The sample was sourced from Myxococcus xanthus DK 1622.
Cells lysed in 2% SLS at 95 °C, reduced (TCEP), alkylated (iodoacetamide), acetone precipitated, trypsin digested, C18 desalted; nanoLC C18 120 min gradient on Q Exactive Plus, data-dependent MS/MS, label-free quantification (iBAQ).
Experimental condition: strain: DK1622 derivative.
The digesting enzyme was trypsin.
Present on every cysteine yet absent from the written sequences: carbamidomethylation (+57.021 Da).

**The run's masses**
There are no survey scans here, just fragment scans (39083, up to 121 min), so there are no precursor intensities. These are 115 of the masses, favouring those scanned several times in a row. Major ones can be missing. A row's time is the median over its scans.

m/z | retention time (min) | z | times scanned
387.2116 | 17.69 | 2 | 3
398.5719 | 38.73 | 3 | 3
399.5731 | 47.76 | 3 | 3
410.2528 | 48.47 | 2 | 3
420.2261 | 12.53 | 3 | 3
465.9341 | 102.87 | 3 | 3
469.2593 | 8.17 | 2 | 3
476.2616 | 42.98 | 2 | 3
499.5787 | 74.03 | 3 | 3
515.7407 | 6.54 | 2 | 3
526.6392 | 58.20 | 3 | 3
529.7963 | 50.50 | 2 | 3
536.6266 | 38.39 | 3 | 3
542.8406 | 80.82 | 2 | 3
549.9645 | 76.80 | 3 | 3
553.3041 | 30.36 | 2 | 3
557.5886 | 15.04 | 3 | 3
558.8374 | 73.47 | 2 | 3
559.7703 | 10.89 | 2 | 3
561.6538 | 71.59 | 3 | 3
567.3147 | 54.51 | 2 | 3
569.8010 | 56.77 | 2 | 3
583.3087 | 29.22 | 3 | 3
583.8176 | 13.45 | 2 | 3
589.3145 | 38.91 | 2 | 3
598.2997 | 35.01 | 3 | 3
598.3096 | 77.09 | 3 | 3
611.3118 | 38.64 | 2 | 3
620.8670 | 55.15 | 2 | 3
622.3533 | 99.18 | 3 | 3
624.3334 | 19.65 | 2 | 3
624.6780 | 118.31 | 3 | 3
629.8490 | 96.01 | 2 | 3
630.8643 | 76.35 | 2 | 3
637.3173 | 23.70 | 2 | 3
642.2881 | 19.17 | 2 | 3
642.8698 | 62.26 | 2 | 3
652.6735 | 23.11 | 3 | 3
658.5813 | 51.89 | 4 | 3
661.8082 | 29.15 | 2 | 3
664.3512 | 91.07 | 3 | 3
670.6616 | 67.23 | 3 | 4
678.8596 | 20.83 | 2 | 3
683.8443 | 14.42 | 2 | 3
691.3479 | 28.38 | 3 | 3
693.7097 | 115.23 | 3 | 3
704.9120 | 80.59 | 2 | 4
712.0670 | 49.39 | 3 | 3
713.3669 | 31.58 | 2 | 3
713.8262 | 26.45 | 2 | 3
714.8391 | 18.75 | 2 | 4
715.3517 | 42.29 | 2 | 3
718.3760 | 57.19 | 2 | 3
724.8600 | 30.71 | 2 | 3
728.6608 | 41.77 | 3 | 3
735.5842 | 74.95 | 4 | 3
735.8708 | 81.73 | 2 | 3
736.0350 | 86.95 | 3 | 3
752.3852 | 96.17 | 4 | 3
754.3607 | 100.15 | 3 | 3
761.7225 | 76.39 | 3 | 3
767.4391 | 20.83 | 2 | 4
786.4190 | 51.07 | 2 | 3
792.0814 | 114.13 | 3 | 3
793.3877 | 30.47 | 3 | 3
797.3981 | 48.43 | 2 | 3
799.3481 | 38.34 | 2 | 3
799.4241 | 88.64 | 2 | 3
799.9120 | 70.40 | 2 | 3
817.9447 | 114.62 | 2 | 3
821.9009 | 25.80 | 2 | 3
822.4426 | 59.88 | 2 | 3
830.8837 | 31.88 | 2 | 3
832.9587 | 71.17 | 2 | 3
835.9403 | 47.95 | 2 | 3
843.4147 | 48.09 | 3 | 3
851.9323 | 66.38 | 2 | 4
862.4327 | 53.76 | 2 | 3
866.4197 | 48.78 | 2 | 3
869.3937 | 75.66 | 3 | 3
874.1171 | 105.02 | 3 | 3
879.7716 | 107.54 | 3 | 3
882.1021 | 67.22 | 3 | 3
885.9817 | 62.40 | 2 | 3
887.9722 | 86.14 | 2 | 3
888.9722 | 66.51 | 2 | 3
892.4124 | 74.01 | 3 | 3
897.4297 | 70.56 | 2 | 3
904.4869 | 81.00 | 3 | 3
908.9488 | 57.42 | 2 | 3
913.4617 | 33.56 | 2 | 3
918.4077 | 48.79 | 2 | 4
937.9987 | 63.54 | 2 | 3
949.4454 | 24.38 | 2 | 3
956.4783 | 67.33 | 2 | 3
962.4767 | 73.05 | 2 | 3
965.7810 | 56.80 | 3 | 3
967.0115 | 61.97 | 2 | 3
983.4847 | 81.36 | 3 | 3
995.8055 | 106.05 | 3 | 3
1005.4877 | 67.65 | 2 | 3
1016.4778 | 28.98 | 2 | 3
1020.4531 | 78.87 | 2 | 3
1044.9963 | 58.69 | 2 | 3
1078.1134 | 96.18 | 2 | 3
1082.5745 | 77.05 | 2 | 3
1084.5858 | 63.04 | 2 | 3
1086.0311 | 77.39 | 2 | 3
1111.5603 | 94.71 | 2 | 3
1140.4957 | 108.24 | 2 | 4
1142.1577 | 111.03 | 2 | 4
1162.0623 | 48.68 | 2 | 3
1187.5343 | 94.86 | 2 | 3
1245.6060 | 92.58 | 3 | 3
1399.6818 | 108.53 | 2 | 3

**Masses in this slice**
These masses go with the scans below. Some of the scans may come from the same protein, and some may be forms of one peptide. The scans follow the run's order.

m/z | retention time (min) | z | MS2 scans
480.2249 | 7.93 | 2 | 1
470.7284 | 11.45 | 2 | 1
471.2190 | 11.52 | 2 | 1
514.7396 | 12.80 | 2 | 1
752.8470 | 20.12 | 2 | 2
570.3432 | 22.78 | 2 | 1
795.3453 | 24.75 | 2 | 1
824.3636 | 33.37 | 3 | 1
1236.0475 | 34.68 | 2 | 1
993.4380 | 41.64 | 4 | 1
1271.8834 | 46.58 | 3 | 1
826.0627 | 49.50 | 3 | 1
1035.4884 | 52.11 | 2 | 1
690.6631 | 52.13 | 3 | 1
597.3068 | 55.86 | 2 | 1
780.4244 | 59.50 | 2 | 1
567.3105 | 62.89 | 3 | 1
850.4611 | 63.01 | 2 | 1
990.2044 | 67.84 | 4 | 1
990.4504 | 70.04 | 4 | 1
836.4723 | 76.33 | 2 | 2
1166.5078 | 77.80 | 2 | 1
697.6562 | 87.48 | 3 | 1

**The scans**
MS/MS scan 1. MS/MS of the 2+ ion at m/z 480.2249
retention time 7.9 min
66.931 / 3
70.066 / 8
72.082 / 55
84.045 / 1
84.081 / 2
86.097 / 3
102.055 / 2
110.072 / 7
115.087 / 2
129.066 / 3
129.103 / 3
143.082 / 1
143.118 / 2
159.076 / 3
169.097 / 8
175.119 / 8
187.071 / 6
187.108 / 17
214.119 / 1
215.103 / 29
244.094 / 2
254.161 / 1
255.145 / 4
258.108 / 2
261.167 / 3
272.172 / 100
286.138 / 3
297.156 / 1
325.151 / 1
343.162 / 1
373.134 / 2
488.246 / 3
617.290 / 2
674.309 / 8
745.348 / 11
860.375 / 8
Proposed peptide: VDAGETDPR
Match confidence: high
Fragment assignments: 272.172 [y2] | 72.082 [immonium V] | 215.103 [b2] | 187.108 [a2] | 745.348 [y7] | 175.119 [y1] | 674.309 [y6] | 860.375 [y8] | 70.066 [immonium P] | 187.071 [int(DA)] | 255.145 [y2-17] | 286.138 [b3] | 488.246 [y4] | 159.076 [int(DA-28)] | 129.066 [int(AG)] | 258.108 [int(AGE)] | 617.290 [y5] | 102.055 [immonium E] | 244.094 [int(DAG)] | 373.134 [int(DAGE)] | 254.161 [y2-18] | 343.162 [b4] | 84.045 [immonium E-18] | 325.151 [b4-18]

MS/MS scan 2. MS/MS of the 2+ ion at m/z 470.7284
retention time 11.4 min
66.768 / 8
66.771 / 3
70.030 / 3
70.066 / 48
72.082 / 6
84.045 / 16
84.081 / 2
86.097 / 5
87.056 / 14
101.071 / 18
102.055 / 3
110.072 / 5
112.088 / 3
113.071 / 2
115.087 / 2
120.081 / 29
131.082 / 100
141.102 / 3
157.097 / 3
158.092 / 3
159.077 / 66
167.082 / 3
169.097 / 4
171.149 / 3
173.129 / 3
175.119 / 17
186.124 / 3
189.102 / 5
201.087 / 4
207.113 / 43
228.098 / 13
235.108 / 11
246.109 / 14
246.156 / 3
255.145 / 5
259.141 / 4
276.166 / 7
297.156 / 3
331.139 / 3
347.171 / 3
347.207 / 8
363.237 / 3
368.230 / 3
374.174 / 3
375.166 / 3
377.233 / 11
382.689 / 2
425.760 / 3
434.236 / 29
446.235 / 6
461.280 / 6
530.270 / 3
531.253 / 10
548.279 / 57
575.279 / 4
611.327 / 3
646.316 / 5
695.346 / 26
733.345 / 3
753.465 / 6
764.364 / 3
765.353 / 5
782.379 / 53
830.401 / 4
Proposed peptide: SASFNSATR
Match confidence: high
Fragment assignments: 131.082 [a2] | 159.077 [b2] | 548.279 [y5] | 782.379 [y7] | 207.113 [int(SF-28)] | 120.081 [immonium F] | 434.236 [y4] | 695.346 [y6] | 175.119 [y1] | 246.109 [b3] | 87.056 [immonium N] | 228.098 [b3-18] | 235.108 [int(SF)] | 531.253 [y5-17] | 347.207 [y3] | 276.166 [y2] | 765.353 [y7-17] | 259.141 [y2-17] | 530.270 [y5-18] | 764.364 [y7-18] | 375.166 [b4-18] | 112.088 [immonium R-17] | 158.092 [y1-17] | 382.689 [y7-18^2]

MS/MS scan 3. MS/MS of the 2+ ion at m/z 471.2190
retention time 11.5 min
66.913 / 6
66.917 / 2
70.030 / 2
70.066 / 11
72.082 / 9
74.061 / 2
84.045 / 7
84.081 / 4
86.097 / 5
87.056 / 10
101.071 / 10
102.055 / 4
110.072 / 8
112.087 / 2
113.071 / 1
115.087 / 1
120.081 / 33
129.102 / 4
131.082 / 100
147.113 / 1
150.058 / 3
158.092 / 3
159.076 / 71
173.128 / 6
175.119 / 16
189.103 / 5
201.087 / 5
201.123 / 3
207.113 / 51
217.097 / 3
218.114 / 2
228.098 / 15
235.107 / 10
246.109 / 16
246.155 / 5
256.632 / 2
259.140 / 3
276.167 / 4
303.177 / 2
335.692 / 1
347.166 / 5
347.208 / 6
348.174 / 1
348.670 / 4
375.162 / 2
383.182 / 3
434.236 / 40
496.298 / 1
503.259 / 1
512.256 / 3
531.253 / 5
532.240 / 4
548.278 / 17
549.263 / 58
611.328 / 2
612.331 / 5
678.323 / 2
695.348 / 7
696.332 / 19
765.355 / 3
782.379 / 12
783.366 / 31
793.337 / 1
Relative to scan 2, the neutral mass is about 0.98 Da heavier. Shared peaks include scan 2's b2, b3, y1, y2, y3 and y4. Shifted by that mass: that scan's y5 to 549.263, y6 to 696.332, y7 to 783.366.
Proposed peptide: SASFN(+0.98)SATR
Match confidence: high
Fragment assignments: 131.082 [a2] | 159.076 [b2] | 549.263 [y5] | 207.113 [int(SF-28)] | 434.236 [y4] | 120.081 [immonium F] | 783.366 [y7] | 696.332 [y6] | 246.109 [b3] | 175.119 [y1] | 228.098 [b3-18] | 235.107 [int(SF)] | 347.208 [y3] | 531.253 [y5-18] | 348.670 [y6^2] | 532.240 [y5-17] | 276.167 [y2] | 259.140 [y2-17] | 765.355 [y7-18] | 158.092 [y1-17] | 217.097 [int(SF-18)] | 383.182 [y7-18^2] | 218.114 [a3] | 112.087 [immonium R-17] | 74.061 [immonium T] | 678.323 [y6-18]

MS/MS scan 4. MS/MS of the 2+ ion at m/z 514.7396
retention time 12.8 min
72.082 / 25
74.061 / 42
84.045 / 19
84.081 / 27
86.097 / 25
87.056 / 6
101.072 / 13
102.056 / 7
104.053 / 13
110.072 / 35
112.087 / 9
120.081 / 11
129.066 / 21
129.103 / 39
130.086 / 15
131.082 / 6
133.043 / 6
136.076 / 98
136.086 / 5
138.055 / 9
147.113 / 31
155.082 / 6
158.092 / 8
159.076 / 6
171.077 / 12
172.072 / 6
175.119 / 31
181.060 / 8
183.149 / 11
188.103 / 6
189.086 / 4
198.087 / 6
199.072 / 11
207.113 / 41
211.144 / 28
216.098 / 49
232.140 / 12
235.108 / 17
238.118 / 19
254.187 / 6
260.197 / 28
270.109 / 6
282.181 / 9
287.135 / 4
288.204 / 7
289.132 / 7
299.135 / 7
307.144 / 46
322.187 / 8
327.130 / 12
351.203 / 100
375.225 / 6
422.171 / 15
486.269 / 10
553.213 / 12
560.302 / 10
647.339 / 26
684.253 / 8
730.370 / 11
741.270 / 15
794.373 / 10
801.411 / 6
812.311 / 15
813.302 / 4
Proposed peptide: YAM(+15.99)SGGADLK
Match confidence: high
Fragment assignments: 136.076 [immonium Y] | 207.113 [a2] | 129.103 [y1-18] | 147.113 [y1] | 260.197 [y2] | 84.081 [immonium K-17] | 647.339 [y7] | 86.097 [immonium L/I] | 235.108 [b2] | 130.086 [y1-17] | 104.053 [immonium M] | 730.370 [y8-64] | 794.373 [y8] | 560.302 [y6] | 801.411 [y9-64] | 375.225 [y3]

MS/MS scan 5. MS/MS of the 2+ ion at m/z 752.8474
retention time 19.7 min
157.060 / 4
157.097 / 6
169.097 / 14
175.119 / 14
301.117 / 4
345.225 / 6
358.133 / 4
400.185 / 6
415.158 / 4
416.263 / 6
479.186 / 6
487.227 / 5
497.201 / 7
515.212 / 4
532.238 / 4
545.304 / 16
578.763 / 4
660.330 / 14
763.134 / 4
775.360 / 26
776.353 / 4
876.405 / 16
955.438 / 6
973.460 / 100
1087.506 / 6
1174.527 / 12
Proposed peptide: VGSSSNPTN(+0.98)DEAGIR
Match confidence: high
Fragment assignments: 973.460 [y9] | 775.360 [y7] | 876.405 [y8] | 545.304 [y5] | 175.119 [y1] | 660.330 [y6] | 1174.527 [y11] | 157.097 [b2] | 416.263 [y4] | 400.185 [b5-18] | 1087.506 [y10] | 955.438 [y9-18] | 345.225 [y3] | 487.227 [y9^2] | 515.212 [b6-17] | 532.238 [b6] | 578.763 [y11-18^2]

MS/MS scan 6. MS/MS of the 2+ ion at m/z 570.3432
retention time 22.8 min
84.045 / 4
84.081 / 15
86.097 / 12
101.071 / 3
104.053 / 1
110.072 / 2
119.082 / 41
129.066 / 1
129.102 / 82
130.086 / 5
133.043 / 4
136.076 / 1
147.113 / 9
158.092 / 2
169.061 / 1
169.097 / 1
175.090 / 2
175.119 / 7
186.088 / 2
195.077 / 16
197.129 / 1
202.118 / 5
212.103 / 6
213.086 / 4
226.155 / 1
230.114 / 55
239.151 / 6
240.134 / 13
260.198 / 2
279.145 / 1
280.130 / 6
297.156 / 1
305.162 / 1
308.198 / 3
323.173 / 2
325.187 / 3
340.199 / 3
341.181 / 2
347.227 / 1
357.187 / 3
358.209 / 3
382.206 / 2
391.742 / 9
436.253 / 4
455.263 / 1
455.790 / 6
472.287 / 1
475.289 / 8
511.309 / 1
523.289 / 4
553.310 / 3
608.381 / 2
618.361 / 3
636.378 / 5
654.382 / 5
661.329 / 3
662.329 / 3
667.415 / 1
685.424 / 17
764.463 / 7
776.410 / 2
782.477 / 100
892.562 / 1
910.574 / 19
Proposed peptide: TQKPPIGASLK
Match confidence: high
Fragment assignments: 782.477 [y8] | 129.102 [y1-18] | 230.114 [b2] | 910.574 [y9] | 685.424 [y7] | 84.081 [immonium K-17] | 86.097 [immonium L/I] | 147.113 [y1] | 391.742 [y8^2] | 475.289 [y5] | 764.463 [y8-18] | 455.790 [y9^2] | 212.103 [b2-18] | 130.086 [y1-17] | 202.118 [a2] | 84.045 [immonium Q-17] | 436.253 [int(PPIGA)] | 523.289 [int(PPIGAS)] | 213.086 [b2-17] | 101.071 [immonium Q] | 358.209 [b3] | 340.199 [b3-18] | 308.198 [int(PPI)] | 341.181 [b3-17] | 260.198 [y2] | 455.263 [b4] | 511.309 [y10-17^2] | 347.227 [y3] | 667.415 [y7-18] | 892.562 [y9-18] | 129.066 [int(GA)] | 226.155 [int(KP)]

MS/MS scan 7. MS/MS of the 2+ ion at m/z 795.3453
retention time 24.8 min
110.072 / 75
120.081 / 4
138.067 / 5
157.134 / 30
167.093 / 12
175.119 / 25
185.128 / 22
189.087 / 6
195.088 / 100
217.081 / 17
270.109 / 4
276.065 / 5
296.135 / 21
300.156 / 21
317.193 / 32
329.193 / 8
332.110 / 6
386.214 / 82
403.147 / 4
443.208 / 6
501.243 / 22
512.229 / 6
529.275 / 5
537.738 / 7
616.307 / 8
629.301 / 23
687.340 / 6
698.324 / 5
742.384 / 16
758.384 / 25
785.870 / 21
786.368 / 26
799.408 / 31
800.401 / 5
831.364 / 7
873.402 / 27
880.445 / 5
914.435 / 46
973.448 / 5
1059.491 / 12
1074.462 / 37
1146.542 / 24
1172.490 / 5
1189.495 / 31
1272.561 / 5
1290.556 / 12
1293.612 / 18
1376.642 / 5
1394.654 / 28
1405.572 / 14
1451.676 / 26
Proposed peptide: LADTDCDGLQDGPGR
Match confidence: high
Fragment assignments: 386.214 [y4] | 914.435 [y9] | 1074.462 [y10] | 799.408 [y8] | 1189.495 [y11] | 157.134 [a2] | 175.119 [y1] | 629.301 [y6] | 501.243 [y5] | 185.128 [b2] | 300.156 [b3] | 217.081 [int(DT)] | 742.384 [y7] | 1405.572 [y13] | 1290.556 [y12] | 329.193 [y3] | 537.738 [y10^2] | 332.110 [int(DTD)] | 189.087 [int(DT-28)] | 276.065 [int(DC)] | 270.109 [int(DGP)] | 403.147 [int(ADTD)]
Probably mixed in: HGTFSSVDAASPDAAR/2 at m/z 794.87, with 195.088 [b2] | 296.135 [b3] | 317.193 [y3] | 443.208 [b4] | 529.275 [y5] | 616.307 [y6] | 687.340 [y7] | 758.384 [y8] | 831.364 [b8] | 873.402 [y9] | 1146.542 [y12] | 1293.612 [y13] | 1394.654 [y14] | 1451.676 [y15]

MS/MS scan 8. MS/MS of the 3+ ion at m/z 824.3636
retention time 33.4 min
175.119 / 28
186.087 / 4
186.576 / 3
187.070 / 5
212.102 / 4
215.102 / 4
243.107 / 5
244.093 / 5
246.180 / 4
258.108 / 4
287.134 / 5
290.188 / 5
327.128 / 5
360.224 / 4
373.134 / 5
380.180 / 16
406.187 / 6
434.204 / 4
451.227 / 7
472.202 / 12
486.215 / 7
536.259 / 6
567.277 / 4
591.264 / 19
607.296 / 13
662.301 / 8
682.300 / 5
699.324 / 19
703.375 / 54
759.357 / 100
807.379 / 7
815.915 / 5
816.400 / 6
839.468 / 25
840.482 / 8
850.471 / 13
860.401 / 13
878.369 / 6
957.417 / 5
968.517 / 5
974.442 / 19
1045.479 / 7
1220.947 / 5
Proposed peptide: VDAGELNPNDSADGAANTPAGQACR
Match confidence: fairly high
Fragment assignments: 759.357 [y7] | 175.119 [y1] | 974.442 [y9] | 591.264 [y5] | 699.324 [b7] | 380.180 [y7^2] | 860.401 [y8] | 472.202 [b5] | 662.301 [y6] | 1045.479 [y10] | 406.187 [y3] | 878.369 [y18-17^2] | 957.417 [y9-17] | 682.300 [b7-17] | 287.134 [int(ANT)] | 187.070 [int(DA)] | 373.134 [int(DAGE)] | 244.093 [int(DAG)] | 327.128 [int(PND)] | 212.102 [int(NP)] | 567.277 [b6-18] | 215.102 [b2] | 186.087 [int(AN)] | 258.108 [int(AGE)]

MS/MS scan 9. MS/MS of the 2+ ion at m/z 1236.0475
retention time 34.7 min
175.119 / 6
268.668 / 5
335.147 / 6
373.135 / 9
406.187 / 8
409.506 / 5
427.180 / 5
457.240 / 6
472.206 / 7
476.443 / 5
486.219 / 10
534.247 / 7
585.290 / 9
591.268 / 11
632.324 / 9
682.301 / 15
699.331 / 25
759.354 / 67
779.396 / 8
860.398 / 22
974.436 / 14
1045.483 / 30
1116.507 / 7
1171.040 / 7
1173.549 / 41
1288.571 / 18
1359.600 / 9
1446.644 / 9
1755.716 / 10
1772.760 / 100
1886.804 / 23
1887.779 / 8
The same neutral mass as scan 8, at another charge. The peaks in common include that scan's b7, y1, y3, y5, y7, y8, y9 and y10.
Proposed peptide: VDAGELNPNDSADGAANTPAGQACR
Match confidence: high
Fragment assignments: 1772.760 [y18] | 759.354 [y7] | 1173.549 [y12] | 1045.483 [y10] | 699.331 [b7] | 1886.804 [y19] | 860.398 [y8] | 1288.571 [y13] | 682.301 [b7-17] | 974.436 [y9] | 591.268 [y5] | 1755.716 [y18-17] | 1446.644 [y15] | 585.290 [b6] | 1359.600 [y14] | 373.135 [int(DAGE)] | 406.187 [y3] | 472.206 [b5] | 1116.507 [y11] | 534.247 [y4] | 335.147 [y2] | 175.119 [y1]

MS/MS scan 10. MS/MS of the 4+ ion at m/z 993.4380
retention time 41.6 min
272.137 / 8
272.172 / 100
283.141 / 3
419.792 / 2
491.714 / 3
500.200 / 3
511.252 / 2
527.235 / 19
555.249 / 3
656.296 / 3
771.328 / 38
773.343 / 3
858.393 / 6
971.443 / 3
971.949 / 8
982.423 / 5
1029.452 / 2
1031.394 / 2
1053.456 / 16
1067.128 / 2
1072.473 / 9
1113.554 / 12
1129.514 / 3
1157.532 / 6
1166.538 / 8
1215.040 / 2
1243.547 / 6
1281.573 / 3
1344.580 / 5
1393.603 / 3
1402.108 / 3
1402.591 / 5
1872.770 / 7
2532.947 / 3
Proposed peptide: RDPGETDPNAIDSDGDGLSDGAEDANRN(+0.98)GVVSPGETDPR selected as M+2
Match confidence: medium
Alternatives: RDPGETDPNAIDSDGDGLSDGAEDAN(+0.98)RNGVVSPGETDPR selected as M+2 [very low]
Fragment assignments under the best match: 272.172 [y2] | 771.328 [b7] | 527.235 [b10^2] | 1053.456 [b10] | 1113.554 [y11] | 1072.473 [y21^2] | 1166.538 [b11] | 272.137 [b2] | 971.949 [y19^2+i] | 1243.547 [y25^2] | 1157.532 [y23^2] | 858.393 [y8] | 982.423 [b9] | 1344.580 [y27^2] | 555.249 [b5] | 971.443 [y19^2] | 1402.108 [y28^2] | 1393.603 [y28-17^2] | 656.296 [b6] | 1281.573 [b12] | 500.200 [int(PGETD)] | 283.141 [int(PNA)] | 491.714 [b9^2] | 1215.040 [y24^2] | 511.252 [int(PNAID)]

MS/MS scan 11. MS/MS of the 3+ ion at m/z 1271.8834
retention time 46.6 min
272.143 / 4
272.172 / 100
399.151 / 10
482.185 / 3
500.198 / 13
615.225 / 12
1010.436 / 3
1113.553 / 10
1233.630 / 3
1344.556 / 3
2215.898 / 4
Proposed peptide: DPGETDPNAIDSDGDGLSDGAEDANRN(+0.98)GVVSPGETDPR selected as M+1
Match confidence: low
Alternatives: DPGETDPNAIDSDGDGLSDGAEDANRNGVVSPGETDPR selected as M+2 [very low]; DPGETDPNAIDSDGDGLSDGAEDAN(+0.98)RNGVVSPGETDPR selected as M+1 [very low]
A deamidated peptide is hard to tell from a heavier isotope of the unmodified one.
Fragment assignments under the best match: 272.172 [y2] | 500.198 [b5] | 615.225 [b6] | 399.151 [b4] | 1113.553 [y11] | 482.185 [b5-18] | 1010.436 [b10]

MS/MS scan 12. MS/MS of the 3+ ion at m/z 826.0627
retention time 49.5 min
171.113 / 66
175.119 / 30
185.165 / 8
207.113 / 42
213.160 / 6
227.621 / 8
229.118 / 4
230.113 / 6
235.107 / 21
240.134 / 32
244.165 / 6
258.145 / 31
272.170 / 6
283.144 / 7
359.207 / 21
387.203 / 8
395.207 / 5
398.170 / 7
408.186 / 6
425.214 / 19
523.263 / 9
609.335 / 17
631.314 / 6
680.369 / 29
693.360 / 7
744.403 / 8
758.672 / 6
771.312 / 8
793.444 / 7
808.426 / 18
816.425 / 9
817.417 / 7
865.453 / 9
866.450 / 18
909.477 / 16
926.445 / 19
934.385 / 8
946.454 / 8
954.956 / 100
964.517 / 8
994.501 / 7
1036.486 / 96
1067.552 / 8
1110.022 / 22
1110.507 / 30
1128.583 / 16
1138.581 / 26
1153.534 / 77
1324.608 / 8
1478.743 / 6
Proposed peptide: AVSFYGGCRPQN(+0.98)AGTTQAALSYR
Match confidence: fairly high
Fragment assignments: 954.956 [y18^2] | 1036.486 [y19^2] | 1153.534 [y21^2] | 171.113 [b2] | 207.113 [int(SF-28)] | 240.134 [b3-18] | 258.145 [b3] | 175.119 [y1] | 680.369 [y6] | 1138.581 [y11] | 1110.022 [y20^2] | 235.107 [int(SF)] | 926.445 [y17^2] | 425.214 [y3] | 808.426 [y7] | 609.335 [y5] | 909.477 [y8] | 946.454 [y18-17^2] | 387.203 [b4-18] | 1067.552 [y10] | 398.170 [int(SFY)] | 1478.743 [y14] | 408.186 [y3-17] | 230.113 [int(TQ)]

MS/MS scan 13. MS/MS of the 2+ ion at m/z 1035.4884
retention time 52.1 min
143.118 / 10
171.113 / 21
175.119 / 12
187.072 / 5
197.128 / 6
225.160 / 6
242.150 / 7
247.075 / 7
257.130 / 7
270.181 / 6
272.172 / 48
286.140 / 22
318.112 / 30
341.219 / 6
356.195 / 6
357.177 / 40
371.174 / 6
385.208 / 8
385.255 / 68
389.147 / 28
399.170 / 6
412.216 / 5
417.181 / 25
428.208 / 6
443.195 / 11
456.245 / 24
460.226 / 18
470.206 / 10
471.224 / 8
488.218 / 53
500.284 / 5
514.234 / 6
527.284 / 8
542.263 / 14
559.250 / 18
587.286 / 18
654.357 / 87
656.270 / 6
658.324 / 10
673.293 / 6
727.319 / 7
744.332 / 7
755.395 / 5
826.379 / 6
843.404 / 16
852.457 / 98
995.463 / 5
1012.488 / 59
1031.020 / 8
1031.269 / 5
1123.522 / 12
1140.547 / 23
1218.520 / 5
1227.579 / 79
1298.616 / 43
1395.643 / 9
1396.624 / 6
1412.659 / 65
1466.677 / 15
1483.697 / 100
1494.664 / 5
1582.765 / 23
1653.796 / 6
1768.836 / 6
Proposed peptide: VAMDAVANASQCPTPGDLPR
Match confidence: high
Fragment assignments: 1483.697 [y14] | 852.457 [y8] | 654.357 [y6] | 1227.579 [y11] | 385.255 [y3] | 1412.659 [y13] | 1012.488 [y9] | 488.218 [b5] | 272.172 [y2] | 1298.616 [y12] | 357.177 [int(DAVA)] | 318.112 [int(AMD)] | 389.147 [int(AMDA)] | 417.181 [b4] | 1140.547 [y10] | 1582.765 [y15] | 286.140 [int(DAV)] | 171.113 [b2] | 587.286 [b6] | 460.226 [a5] | 843.404 [b9] | 1466.677 [y14-17] | 1123.522 [y10-17] | 175.119 [y1] | 658.324 [b7] | 143.118 [a2] | 470.206 [b5-18] | 1395.643 [y13-17] | 247.075 [int(MD)] | 242.150 [int(AVA)] | 826.379 [b9-17] | 1653.796 [y16] | 356.195 [int(AVAN)] | 399.170 [b4-18] | 1768.836 [y17] | 500.284 [y4] | 1218.520 [b12] | 995.463 [y9-17] | 187.072 [int(DA)]

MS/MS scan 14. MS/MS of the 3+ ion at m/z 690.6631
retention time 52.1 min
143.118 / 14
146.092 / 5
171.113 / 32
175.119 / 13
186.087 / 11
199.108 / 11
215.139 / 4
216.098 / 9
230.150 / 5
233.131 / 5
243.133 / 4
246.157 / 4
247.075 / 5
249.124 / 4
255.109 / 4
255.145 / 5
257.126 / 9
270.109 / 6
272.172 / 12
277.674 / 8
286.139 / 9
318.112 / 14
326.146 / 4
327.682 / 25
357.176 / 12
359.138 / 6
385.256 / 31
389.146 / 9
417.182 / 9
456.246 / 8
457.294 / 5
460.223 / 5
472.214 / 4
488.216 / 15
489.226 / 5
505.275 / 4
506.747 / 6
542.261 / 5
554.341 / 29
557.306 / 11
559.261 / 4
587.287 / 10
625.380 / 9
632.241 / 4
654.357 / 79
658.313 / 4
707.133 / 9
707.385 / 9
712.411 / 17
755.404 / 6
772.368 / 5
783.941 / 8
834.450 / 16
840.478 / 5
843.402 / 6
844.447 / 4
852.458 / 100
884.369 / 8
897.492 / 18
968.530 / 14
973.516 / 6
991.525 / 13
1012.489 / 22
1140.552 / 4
Same neutral mass as scan 13, at another charge and at about the same time. Shared peaks include scan 13's b9, y1, y2, y3, y6, y8, y9 and y10.
Proposed peptide: VAMDAVANASQCPTPGDLPR
Match confidence: high
Fragment assignments: 852.458 [y8] | 654.357 [y6] | 171.113 [b2] | 385.256 [y3] | 327.682 [y6^2] | 1012.489 [y9] | 834.450 [y8-18] | 488.216 [b5] | 318.112 [int(AMD)] | 143.118 [a2] | 175.119 [y1] | 272.172 [y2] | 357.176 [int(DAVA)] | 186.087 [int(AN)] | 557.306 [y5] | 199.108 [int(PT)] | 587.287 [b6] | 216.098 [int(SQ)] | 257.126 [int(ANA)] | 286.139 [int(DAV)] | 389.146 [int(AMDA)] | 417.182 [b4] | 843.402 [b9] | 506.747 [y9^2] | 270.109 [int(PGD)] | 359.138 [int(CPT)] | 755.404 [y7] | 460.223 [a5] | 772.368 [b8] | 247.075 [int(MD)] | 255.145 [y2-17] | 1140.552 [y10]
Probably mixed in: EFTKPIAGFIAGQSAPPGKR/3 at m/z 691.38, with 554.341 [y5] | 625.380 [y6] | 712.411 [y7] | 897.492 [y9] | 968.530 [y10] | 991.525 [b9]

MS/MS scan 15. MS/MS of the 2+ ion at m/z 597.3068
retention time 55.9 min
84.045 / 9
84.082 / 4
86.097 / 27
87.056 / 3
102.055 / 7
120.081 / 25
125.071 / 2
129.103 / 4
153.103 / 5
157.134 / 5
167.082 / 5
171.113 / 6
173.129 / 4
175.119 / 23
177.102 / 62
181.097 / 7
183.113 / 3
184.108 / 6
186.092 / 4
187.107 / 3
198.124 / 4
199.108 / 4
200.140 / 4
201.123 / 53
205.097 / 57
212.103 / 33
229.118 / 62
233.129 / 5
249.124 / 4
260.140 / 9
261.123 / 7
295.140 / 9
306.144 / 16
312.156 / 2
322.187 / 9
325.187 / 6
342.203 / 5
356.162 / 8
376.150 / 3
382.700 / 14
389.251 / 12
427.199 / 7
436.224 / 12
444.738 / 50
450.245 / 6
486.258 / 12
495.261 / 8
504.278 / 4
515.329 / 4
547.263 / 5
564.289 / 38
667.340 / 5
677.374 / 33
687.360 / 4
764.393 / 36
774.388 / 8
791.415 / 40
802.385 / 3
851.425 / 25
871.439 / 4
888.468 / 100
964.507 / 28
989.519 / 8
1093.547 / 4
Proposed peptide: GFTPNINQFR
Match confidence: high
Fragment assignments: 888.468 [y7] | 177.102 [a2] | 205.097 [b2] | 444.738 [y7^2] | 791.415 [y6] | 564.289 [y4] | 677.374 [y5] | 212.103 [int(PN)] | 86.097 [immonium L/I] | 120.081 [immonium F] | 175.119 [y1] | 306.144 [b3] | 486.258 [y8-18^2] | 436.224 [y7-17^2] | 84.045 [immonium Q-17] | 322.187 [y2] | 989.519 [y8] | 774.388 [y6-17] | 495.261 [y8^2] | 181.097 [int(TP-18)] | 171.113 [int(TP-28)] | 450.245 [y3] | 325.187 [int(PNI)] | 184.108 [int(PN-28)] | 547.263 [y4-17] | 871.439 [y7-17] | 249.124 [int(FT)] | 199.108 [int(TP)] | 87.056 [immonium N]

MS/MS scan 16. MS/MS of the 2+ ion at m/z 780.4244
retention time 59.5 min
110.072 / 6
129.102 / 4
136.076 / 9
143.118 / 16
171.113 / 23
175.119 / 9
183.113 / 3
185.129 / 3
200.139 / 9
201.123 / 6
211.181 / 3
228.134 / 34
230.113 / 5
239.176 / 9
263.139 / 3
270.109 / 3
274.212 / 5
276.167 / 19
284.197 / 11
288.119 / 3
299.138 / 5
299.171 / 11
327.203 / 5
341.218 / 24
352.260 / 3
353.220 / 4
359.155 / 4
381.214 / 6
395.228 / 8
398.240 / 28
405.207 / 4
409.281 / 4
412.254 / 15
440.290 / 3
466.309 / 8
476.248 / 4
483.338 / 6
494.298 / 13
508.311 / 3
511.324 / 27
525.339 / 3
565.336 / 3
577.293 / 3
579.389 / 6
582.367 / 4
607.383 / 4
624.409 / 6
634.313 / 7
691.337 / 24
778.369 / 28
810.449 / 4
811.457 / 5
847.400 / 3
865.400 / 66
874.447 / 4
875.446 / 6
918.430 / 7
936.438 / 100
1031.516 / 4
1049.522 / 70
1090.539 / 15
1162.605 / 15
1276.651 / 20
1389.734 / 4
Proposed peptide: AVINLLASSGGTAETR
Match confidence: high
Fragment assignments: 936.438 [y10] | 1049.522 [y11] | 865.400 [y9] | 228.134 [int(IN)] | 778.369 [y8] | 398.240 [b4] | 511.324 [b5] | 691.337 [y7] | 341.218 [int(INL)] | 171.113 [b2] | 1276.651 [y13] | 276.167 [y2] | 143.118 [a2] | 412.254 [int(NLLA)] | 1162.605 [y12] | 494.298 [b5-17] | 284.197 [b3] | 200.139 [int(IN-28)] | 175.119 [y1] | 918.430 [y10-18] | 634.313 [y6] | 381.214 [b4-17] | 624.409 [b6] | 230.113 [int(GTA)] | 327.203 [int(VIN)] | 1389.734 [y14] | 405.207 [y3] | 1031.516 [y11-18] | 607.383 [b6-17] | 476.248 [y4] | 185.129 [int(LA)] | 577.293 [y5] | 440.290 [int(VINL)]
Probably mixed in: ESAALPDVPTDATFK/2 at m/z 781.39, with 288.119 [b3] | 359.155 [b4] | 395.228 [y3] | 1090.539 [y10]

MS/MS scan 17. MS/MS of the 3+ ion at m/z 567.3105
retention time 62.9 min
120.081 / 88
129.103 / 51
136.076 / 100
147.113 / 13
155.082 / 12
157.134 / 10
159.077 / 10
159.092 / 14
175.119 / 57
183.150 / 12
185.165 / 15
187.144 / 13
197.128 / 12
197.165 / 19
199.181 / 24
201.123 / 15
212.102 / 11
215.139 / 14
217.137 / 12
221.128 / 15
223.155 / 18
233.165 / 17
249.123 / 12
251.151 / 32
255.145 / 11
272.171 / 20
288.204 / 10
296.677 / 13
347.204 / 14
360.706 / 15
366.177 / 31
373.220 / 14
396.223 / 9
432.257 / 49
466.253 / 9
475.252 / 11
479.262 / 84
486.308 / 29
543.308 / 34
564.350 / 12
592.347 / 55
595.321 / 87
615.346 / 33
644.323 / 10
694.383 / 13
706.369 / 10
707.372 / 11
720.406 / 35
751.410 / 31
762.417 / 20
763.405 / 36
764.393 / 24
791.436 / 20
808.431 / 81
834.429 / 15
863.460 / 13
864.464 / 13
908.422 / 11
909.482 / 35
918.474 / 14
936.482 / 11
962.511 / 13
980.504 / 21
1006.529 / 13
Proposed peptide: HLDIIQATGGVYGSIR
Match confidence: high
Fragment assignments: 136.076 [immonium Y] | 595.321 [y5] | 479.262 [b4] | 808.431 [y8] | 175.119 [y1] | 592.347 [b5] | 432.257 [y4] | 763.405 [b15^2] | 909.482 [y9] | 720.406 [b6] | 251.151 [b2] | 751.410 [y7] | 366.177 [b3] | 791.436 [b7] | 223.155 [a2] | 360.706 [b6^2] | 201.123 [int(SI)] | 694.383 [y6] | 296.677 [b5^2] | 962.511 [y10-18] | 1006.529 [b10] | 564.350 [a5] | 159.077 [int(TG)] | 288.204 [y2] | 466.253 [b9-18^2] | 396.223 [b7^2]
Probably mixed in: RLMAAYGATFELTPR/3 at m/z 566.30, with 272.171 [y2] | 373.220 [y3] | 543.308 [b5] | 615.346 [y5] | 706.369 [b6] | 762.417 [y6] | 834.429 [b8] | 863.460 [y7]

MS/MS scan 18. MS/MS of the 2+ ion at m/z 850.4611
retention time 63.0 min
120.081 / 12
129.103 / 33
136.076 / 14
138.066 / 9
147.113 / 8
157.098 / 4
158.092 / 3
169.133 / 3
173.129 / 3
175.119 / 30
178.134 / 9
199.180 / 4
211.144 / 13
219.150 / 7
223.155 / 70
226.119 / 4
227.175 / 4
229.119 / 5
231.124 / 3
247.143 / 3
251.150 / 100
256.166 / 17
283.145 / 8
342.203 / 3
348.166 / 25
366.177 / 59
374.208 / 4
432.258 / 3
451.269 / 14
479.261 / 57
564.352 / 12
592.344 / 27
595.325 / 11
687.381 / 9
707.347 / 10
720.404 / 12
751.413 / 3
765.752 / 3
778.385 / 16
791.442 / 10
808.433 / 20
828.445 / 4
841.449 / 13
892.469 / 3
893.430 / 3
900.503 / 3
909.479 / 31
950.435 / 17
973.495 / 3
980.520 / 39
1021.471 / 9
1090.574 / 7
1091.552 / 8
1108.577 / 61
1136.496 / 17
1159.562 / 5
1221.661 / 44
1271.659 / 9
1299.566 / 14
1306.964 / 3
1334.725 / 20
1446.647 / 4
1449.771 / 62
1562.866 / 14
Same neutral mass as scan 17, in a different charge state and at about the same time. The peaks in common include that scan's b6, b7, y1, y4, y5, y7, y8 and y9.
Proposed peptide: HLDIIQATGGVYGSIR
Match confidence: high
Fragment assignments: 251.150 [b2] | 223.155 [a2] | 1449.771 [y14] | 1108.577 [y11] | 366.177 [b3] | 479.261 [b4] | 1221.661 [y12] | 980.520 [y10] | 129.103 [int(GV-28)] | 909.479 [y9] | 175.119 [y1] | 592.344 [b5] | 348.166 [b3-18] | 808.433 [y8] | 1562.866 [y15] | 136.076 [immonium Y] | 451.269 [a4] | 841.449 [prec-18^2] | 564.352 [a5] | 720.404 [b6] | 595.325 [y5] | 791.442 [b7] | 1091.552 [y11-17] | 1090.574 [y11-18] | 229.119 [int(LD)] | 199.180 [int(II-28)] | 157.098 [int(GV)] | 227.175 [int(II)] | 432.258 [y4] | 158.092 [y1-17] | 342.203 [int(LDI)] | 751.413 [y7]

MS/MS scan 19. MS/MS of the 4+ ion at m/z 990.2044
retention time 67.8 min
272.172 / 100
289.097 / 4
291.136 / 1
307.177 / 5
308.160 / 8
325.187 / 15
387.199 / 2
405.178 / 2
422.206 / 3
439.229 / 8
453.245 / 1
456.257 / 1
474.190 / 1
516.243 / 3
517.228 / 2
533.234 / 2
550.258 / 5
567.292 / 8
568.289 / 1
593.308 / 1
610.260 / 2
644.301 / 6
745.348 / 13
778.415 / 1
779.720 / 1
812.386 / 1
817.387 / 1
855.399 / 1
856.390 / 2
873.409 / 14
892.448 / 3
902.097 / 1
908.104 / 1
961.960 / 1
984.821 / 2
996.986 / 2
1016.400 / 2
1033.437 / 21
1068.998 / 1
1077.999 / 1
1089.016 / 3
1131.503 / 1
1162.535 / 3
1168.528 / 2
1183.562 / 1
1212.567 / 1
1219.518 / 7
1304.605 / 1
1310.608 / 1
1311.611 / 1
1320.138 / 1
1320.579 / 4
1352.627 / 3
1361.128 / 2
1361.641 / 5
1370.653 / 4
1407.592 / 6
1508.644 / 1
Proposed peptide: NPLNQPIDVHGILCPHENATNDTSTWCQTQEDPR
Match confidence: fairly high
Fragment assignments: 272.172 [y2] | 1033.437 [y8] | 325.187 [b3] | 873.409 [y7] | 745.348 [y6] | 567.292 [b5] | 308.160 [b3-17] | 439.229 [b4] | 1219.518 [y9] | 1407.592 [y11] | 644.301 [y5] | 550.258 [b5-17] | 307.177 [b3-18] | 1361.641 [b25-17^2] | 1320.579 [y10] | 289.097 [int(CQ)] | 516.243 [y4] | 892.448 [b8] | 422.206 [b4-17] | 1016.400 [y8-17] | 387.199 [y3] | 517.228 [y8^2] | 856.390 [y7-17] | 1361.128 [b25-18^2] | 610.260 [y9^2] | 1508.644 [y12] | 1310.608 [b24-18^2] | 453.245 [int(PLNQ)] | 817.387 [b22^3] | 593.308 [b11^2] | 855.399 [y7-18]

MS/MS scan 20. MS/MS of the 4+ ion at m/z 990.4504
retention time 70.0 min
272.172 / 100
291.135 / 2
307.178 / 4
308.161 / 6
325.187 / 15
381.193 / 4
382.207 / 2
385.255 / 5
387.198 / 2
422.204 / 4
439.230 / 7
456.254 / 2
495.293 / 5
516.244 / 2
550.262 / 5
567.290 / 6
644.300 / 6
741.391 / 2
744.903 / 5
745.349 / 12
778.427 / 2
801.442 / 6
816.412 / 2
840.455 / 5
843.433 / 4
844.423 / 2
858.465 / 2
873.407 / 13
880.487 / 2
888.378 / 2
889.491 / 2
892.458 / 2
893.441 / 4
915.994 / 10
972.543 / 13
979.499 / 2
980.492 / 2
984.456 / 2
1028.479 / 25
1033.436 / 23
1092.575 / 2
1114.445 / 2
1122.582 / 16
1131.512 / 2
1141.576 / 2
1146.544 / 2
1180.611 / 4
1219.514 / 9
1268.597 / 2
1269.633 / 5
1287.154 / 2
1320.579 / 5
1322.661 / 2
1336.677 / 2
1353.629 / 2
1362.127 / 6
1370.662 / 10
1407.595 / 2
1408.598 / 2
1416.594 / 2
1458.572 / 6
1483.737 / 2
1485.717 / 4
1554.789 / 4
Proposed peptide: NPLNQPIDVHGILCPHEN(+0.98)ATNDTSTWCQTQEDPR
Match confidence: very low
Alternatives: NPLNQPIDVHGILCPHENATN(+0.98)DTSTWCQTQEDPR [very low]; NPLNQPIDVHGILCPHENATNDTSTWCQTQEDPR selected as M+1 [very low]
Fragment assignments under the best match: 272.172 [y2] | 1033.436 [y8] | 325.187 [b3] | 873.407 [y7] | 745.349 [y6] | 1219.514 [y9] | 439.230 [b4] | 308.161 [b3-17] | 644.300 [y5] | 567.290 [b5] | 1362.127 [b25-17^2] | 550.262 [b5-17] | 1320.579 [y10] | 422.204 [b4-17] | 307.178 [b3-18] | 1554.789 [b14-17] | 892.458 [b8] | 1408.598 [y11+i] | 387.198 [y3] | 1407.595 [y11] | 516.244 [y4] | 1131.512 [y29^3]

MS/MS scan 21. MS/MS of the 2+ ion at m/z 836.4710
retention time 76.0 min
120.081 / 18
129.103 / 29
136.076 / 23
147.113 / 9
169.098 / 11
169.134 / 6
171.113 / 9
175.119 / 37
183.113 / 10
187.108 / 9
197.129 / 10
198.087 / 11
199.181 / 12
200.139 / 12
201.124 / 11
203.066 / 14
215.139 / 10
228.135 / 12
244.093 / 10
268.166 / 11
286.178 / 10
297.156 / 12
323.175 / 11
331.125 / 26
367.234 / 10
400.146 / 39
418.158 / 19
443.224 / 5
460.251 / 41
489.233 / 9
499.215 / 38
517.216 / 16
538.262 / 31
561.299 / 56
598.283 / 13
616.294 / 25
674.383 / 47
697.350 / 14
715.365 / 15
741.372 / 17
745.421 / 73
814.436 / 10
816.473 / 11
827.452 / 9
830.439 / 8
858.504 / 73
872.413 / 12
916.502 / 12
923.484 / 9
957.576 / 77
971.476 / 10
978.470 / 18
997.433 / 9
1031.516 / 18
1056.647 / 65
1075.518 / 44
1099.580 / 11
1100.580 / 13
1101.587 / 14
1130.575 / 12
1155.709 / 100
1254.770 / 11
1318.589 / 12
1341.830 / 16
Proposed peptide: SDQSVVVVLAITPTSR
Match confidence: high
Fragment assignments: 1155.709 [y11] | 957.576 [y9] | 858.504 [y8] | 745.421 [y7] | 1056.647 [y10] | 561.299 [y5] | 674.383 [y6] | 460.251 [y4] | 400.146 [b4-18] | 499.215 [b5-18] | 175.119 [y1] | 331.125 [b3] | 616.294 [b6] | 418.158 [b4] | 715.365 [b7] | 203.066 [b2] | 697.350 [b7-18] | 598.283 [b6-18] | 169.098 [int(SV-18)] | 1254.770 [y12] | 268.166 [int(SVV-18)] | 814.436 [b8] | 197.129 [int(IT-18)] | 244.093 [int(DQ)] | 215.139 [int(IT)] | 286.178 [int(SVV)] | 187.108 [int(SV)] | 443.224 [y4-17]

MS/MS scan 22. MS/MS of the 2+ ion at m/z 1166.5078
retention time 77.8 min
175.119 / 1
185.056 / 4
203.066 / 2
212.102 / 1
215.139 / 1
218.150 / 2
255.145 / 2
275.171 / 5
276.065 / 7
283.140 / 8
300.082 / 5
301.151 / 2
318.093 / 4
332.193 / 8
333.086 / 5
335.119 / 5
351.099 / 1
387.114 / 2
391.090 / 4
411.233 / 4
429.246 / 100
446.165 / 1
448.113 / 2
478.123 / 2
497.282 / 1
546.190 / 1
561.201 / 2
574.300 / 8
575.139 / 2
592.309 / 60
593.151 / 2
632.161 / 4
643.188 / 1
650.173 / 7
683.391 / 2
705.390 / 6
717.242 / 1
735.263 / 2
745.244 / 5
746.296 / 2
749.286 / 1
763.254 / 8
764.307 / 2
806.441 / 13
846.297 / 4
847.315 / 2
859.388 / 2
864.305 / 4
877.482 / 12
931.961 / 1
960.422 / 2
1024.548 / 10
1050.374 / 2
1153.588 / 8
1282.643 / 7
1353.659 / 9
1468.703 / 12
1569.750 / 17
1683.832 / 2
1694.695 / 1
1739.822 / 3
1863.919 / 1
Proposed peptide: DSDCDGLTDAEEFATIYPGGAK
Match confidence: low
Alternatives: DSDCDGLTDAEEFATLYPGGAK [low]
These differ only by I and L, which have the same mass.
Fragment assignments under the best match: 429.246 [y5] | 592.309 [y6] | 1569.750 [y15] | 806.441 [y8] | 1468.703 [y14] | 877.482 [y9] | 1024.548 [y10] | 1353.659 [y13] | 763.254 [b7] | 283.140 [int(PGGA)] | 332.193 [y4] | 1153.588 [y11] | 276.065 [int(DC)] | 1282.643 [y12] | 650.173 [b6] | 705.390 [y7] | 300.082 [b3-18] | 745.244 [b7-18] | 333.086 [int(CDG)] | 275.171 [y3] | 318.093 [b3] | 391.090 [int(DCD)] | 864.305 [b8] | 632.161 [b6-18] | 185.056 [b2-18] | 846.297 [b8-18] | 478.123 [b4] | 203.066 [b2] | 735.263 [a7] | 593.151 [b5] | 575.139 [b5-18] | 1050.374 [b10] | 218.150 [y2] | 448.113 [int(DCDG)] | 212.102 [int(PGG)] | 215.139 [int(LT)]

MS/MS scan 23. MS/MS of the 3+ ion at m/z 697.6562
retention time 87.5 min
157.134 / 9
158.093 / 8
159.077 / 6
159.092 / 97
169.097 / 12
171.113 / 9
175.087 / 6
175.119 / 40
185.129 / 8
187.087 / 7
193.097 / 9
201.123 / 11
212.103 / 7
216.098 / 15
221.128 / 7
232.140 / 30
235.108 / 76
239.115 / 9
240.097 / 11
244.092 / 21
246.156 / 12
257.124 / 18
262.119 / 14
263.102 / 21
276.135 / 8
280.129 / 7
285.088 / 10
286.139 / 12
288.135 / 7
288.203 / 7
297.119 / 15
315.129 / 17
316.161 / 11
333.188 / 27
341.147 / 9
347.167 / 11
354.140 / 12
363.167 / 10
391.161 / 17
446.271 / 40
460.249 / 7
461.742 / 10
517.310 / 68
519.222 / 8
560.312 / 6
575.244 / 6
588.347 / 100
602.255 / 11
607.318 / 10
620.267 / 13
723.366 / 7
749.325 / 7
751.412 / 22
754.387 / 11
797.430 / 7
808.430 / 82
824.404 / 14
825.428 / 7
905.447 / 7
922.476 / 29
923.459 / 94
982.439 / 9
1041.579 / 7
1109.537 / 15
Proposed peptide: DFQQTFNTWDGYAALSAR
Match confidence: high
Fragment assignments: 588.347 [y6] | 159.092 [immonium W] | 923.459 [y9] | 808.430 [y8] | 235.108 [a2] | 517.310 [y5] | 175.119 [y1] | 446.271 [y4] | 333.188 [y3] | 751.412 [y7] | 263.102 [b2] | 257.124 [int(QQ)] | 391.161 [b3] | 216.098 [int(NT)] | 1109.537 [y10] | 262.119 [int(FN)] | 620.267 [b5] | 246.156 [y2] | 201.123 [int(LS)] | 316.161 [y3-17] | 602.255 [b5-18] | 363.167 [a3] | 157.134 [int(AL-28)] | 519.222 [b4] | 185.129 [int(AL)] | 158.093 [y1-17] | 276.135 [int(FQ)] | 905.447 [y9-18] | 288.135 [int(TW)] | 749.325 [b6-18] | 159.077 [int(SA)]

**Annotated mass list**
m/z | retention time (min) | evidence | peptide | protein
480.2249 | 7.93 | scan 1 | VDAGETDPR | Lipoprotein (Q1DDQ0)
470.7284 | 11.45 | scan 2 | SASFNSATR | Lipoprotein (Q1DDQ0)
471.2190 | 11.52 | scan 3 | SASFN(+0.98)SATR | Lipoprotein (Q1DDQ0)
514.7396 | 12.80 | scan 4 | YAM(+15.99)SGGADLK | Lipoprotein (Q1DDQ0)
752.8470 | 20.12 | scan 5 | VGSSSNPTN(+0.98)DEAGIR | Lipoprotein (Q1DDQ0)
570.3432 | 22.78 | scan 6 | TQKPPIGASLK | Lipoprotein (Q1DDQ0)
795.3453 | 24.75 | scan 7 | LADTDCDGLQDGPGR | Lipoprotein (Q1DDQ0)
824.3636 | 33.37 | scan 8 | VDAGELNPNDSADGAANTPAGQACR | Lipoprotein (Q1DDQ0)
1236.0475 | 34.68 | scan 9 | VDAGELNPNDSADGAANTPAGQACR | Lipoprotein (Q1DDQ0)
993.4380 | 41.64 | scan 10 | RDPGETDPNAIDSDGDGLSDGAEDANRN(+0.98)GVVSPGETDPR selected as M+2 (uncertain) | Lipoprotein (Q1DDQ0)
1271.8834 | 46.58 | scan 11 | DPGETDPNAIDSDGDGLSDGAEDANRN(+0.98)GVVSPGETDPR selected as M+1 (only a guess) | Lipoprotein (Q1DDQ0), if the peptide is right
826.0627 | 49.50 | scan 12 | AVSFYGGCRPQN(+0.98)AGTTQAALSYR | Lipoprotein (Q1DDQ0)
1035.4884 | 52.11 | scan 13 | VAMDAVANASQCPTPGDLPR | Lipoprotein (Q1DDQ0)
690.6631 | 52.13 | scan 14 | VAMDAVANASQCPTPGDLPR | Lipoprotein (Q1DDQ0)
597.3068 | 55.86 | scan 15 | GFTPNINQFR | Lipoprotein (Q1DDQ0)
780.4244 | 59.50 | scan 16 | AVINLLASSGGTAETR | Lipoprotein (Q1DDQ0)
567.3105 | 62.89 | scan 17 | HLDIIQATGGVYGSIR | Lipoprotein (Q1DDQ0)
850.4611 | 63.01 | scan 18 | HLDIIQATGGVYGSIR | Lipoprotein (Q1DDQ0)
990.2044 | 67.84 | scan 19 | NPLNQPIDVHGILCPHENATNDTSTWCQTQEDPR | Lipoprotein (Q1DDQ0)
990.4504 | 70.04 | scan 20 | NPLNQPIDVHGILCPHEN(+0.98)ATNDTSTWCQTQEDPR (only a guess) | Lipoprotein (Q1DDQ0), if the peptide is right
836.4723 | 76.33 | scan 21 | SDQSVVVVLAITPTSR | Lipoprotein (Q1DDQ0)
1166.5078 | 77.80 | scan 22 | DSDCDGLTDAEEFATIYPGGAK (I or L uncertain) | Lipoprotein (Q1DDQ0)
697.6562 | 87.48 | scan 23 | DFQQTFNTWDGYAALSAR | Lipoprotein (Q1DDQ0)

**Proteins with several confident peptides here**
- Scans 1, 2, 3, 4, 5, 6, 7, 8, 9, 10, 12, 13, 14, 15, 16, 17, 18, 19, 21, 22 and 23: 17 peptides of Lipoprotein (MXAN_0962, Q1DDQ0). These scans cover residues 83-104, 170-208, 311-334, 420-444, 505-556, 594-609, 708-717, 770-785, 827-860, 864-879, 903-933 and 947-969 of its 1130 residues. Scans 11 and 20 may belong here too.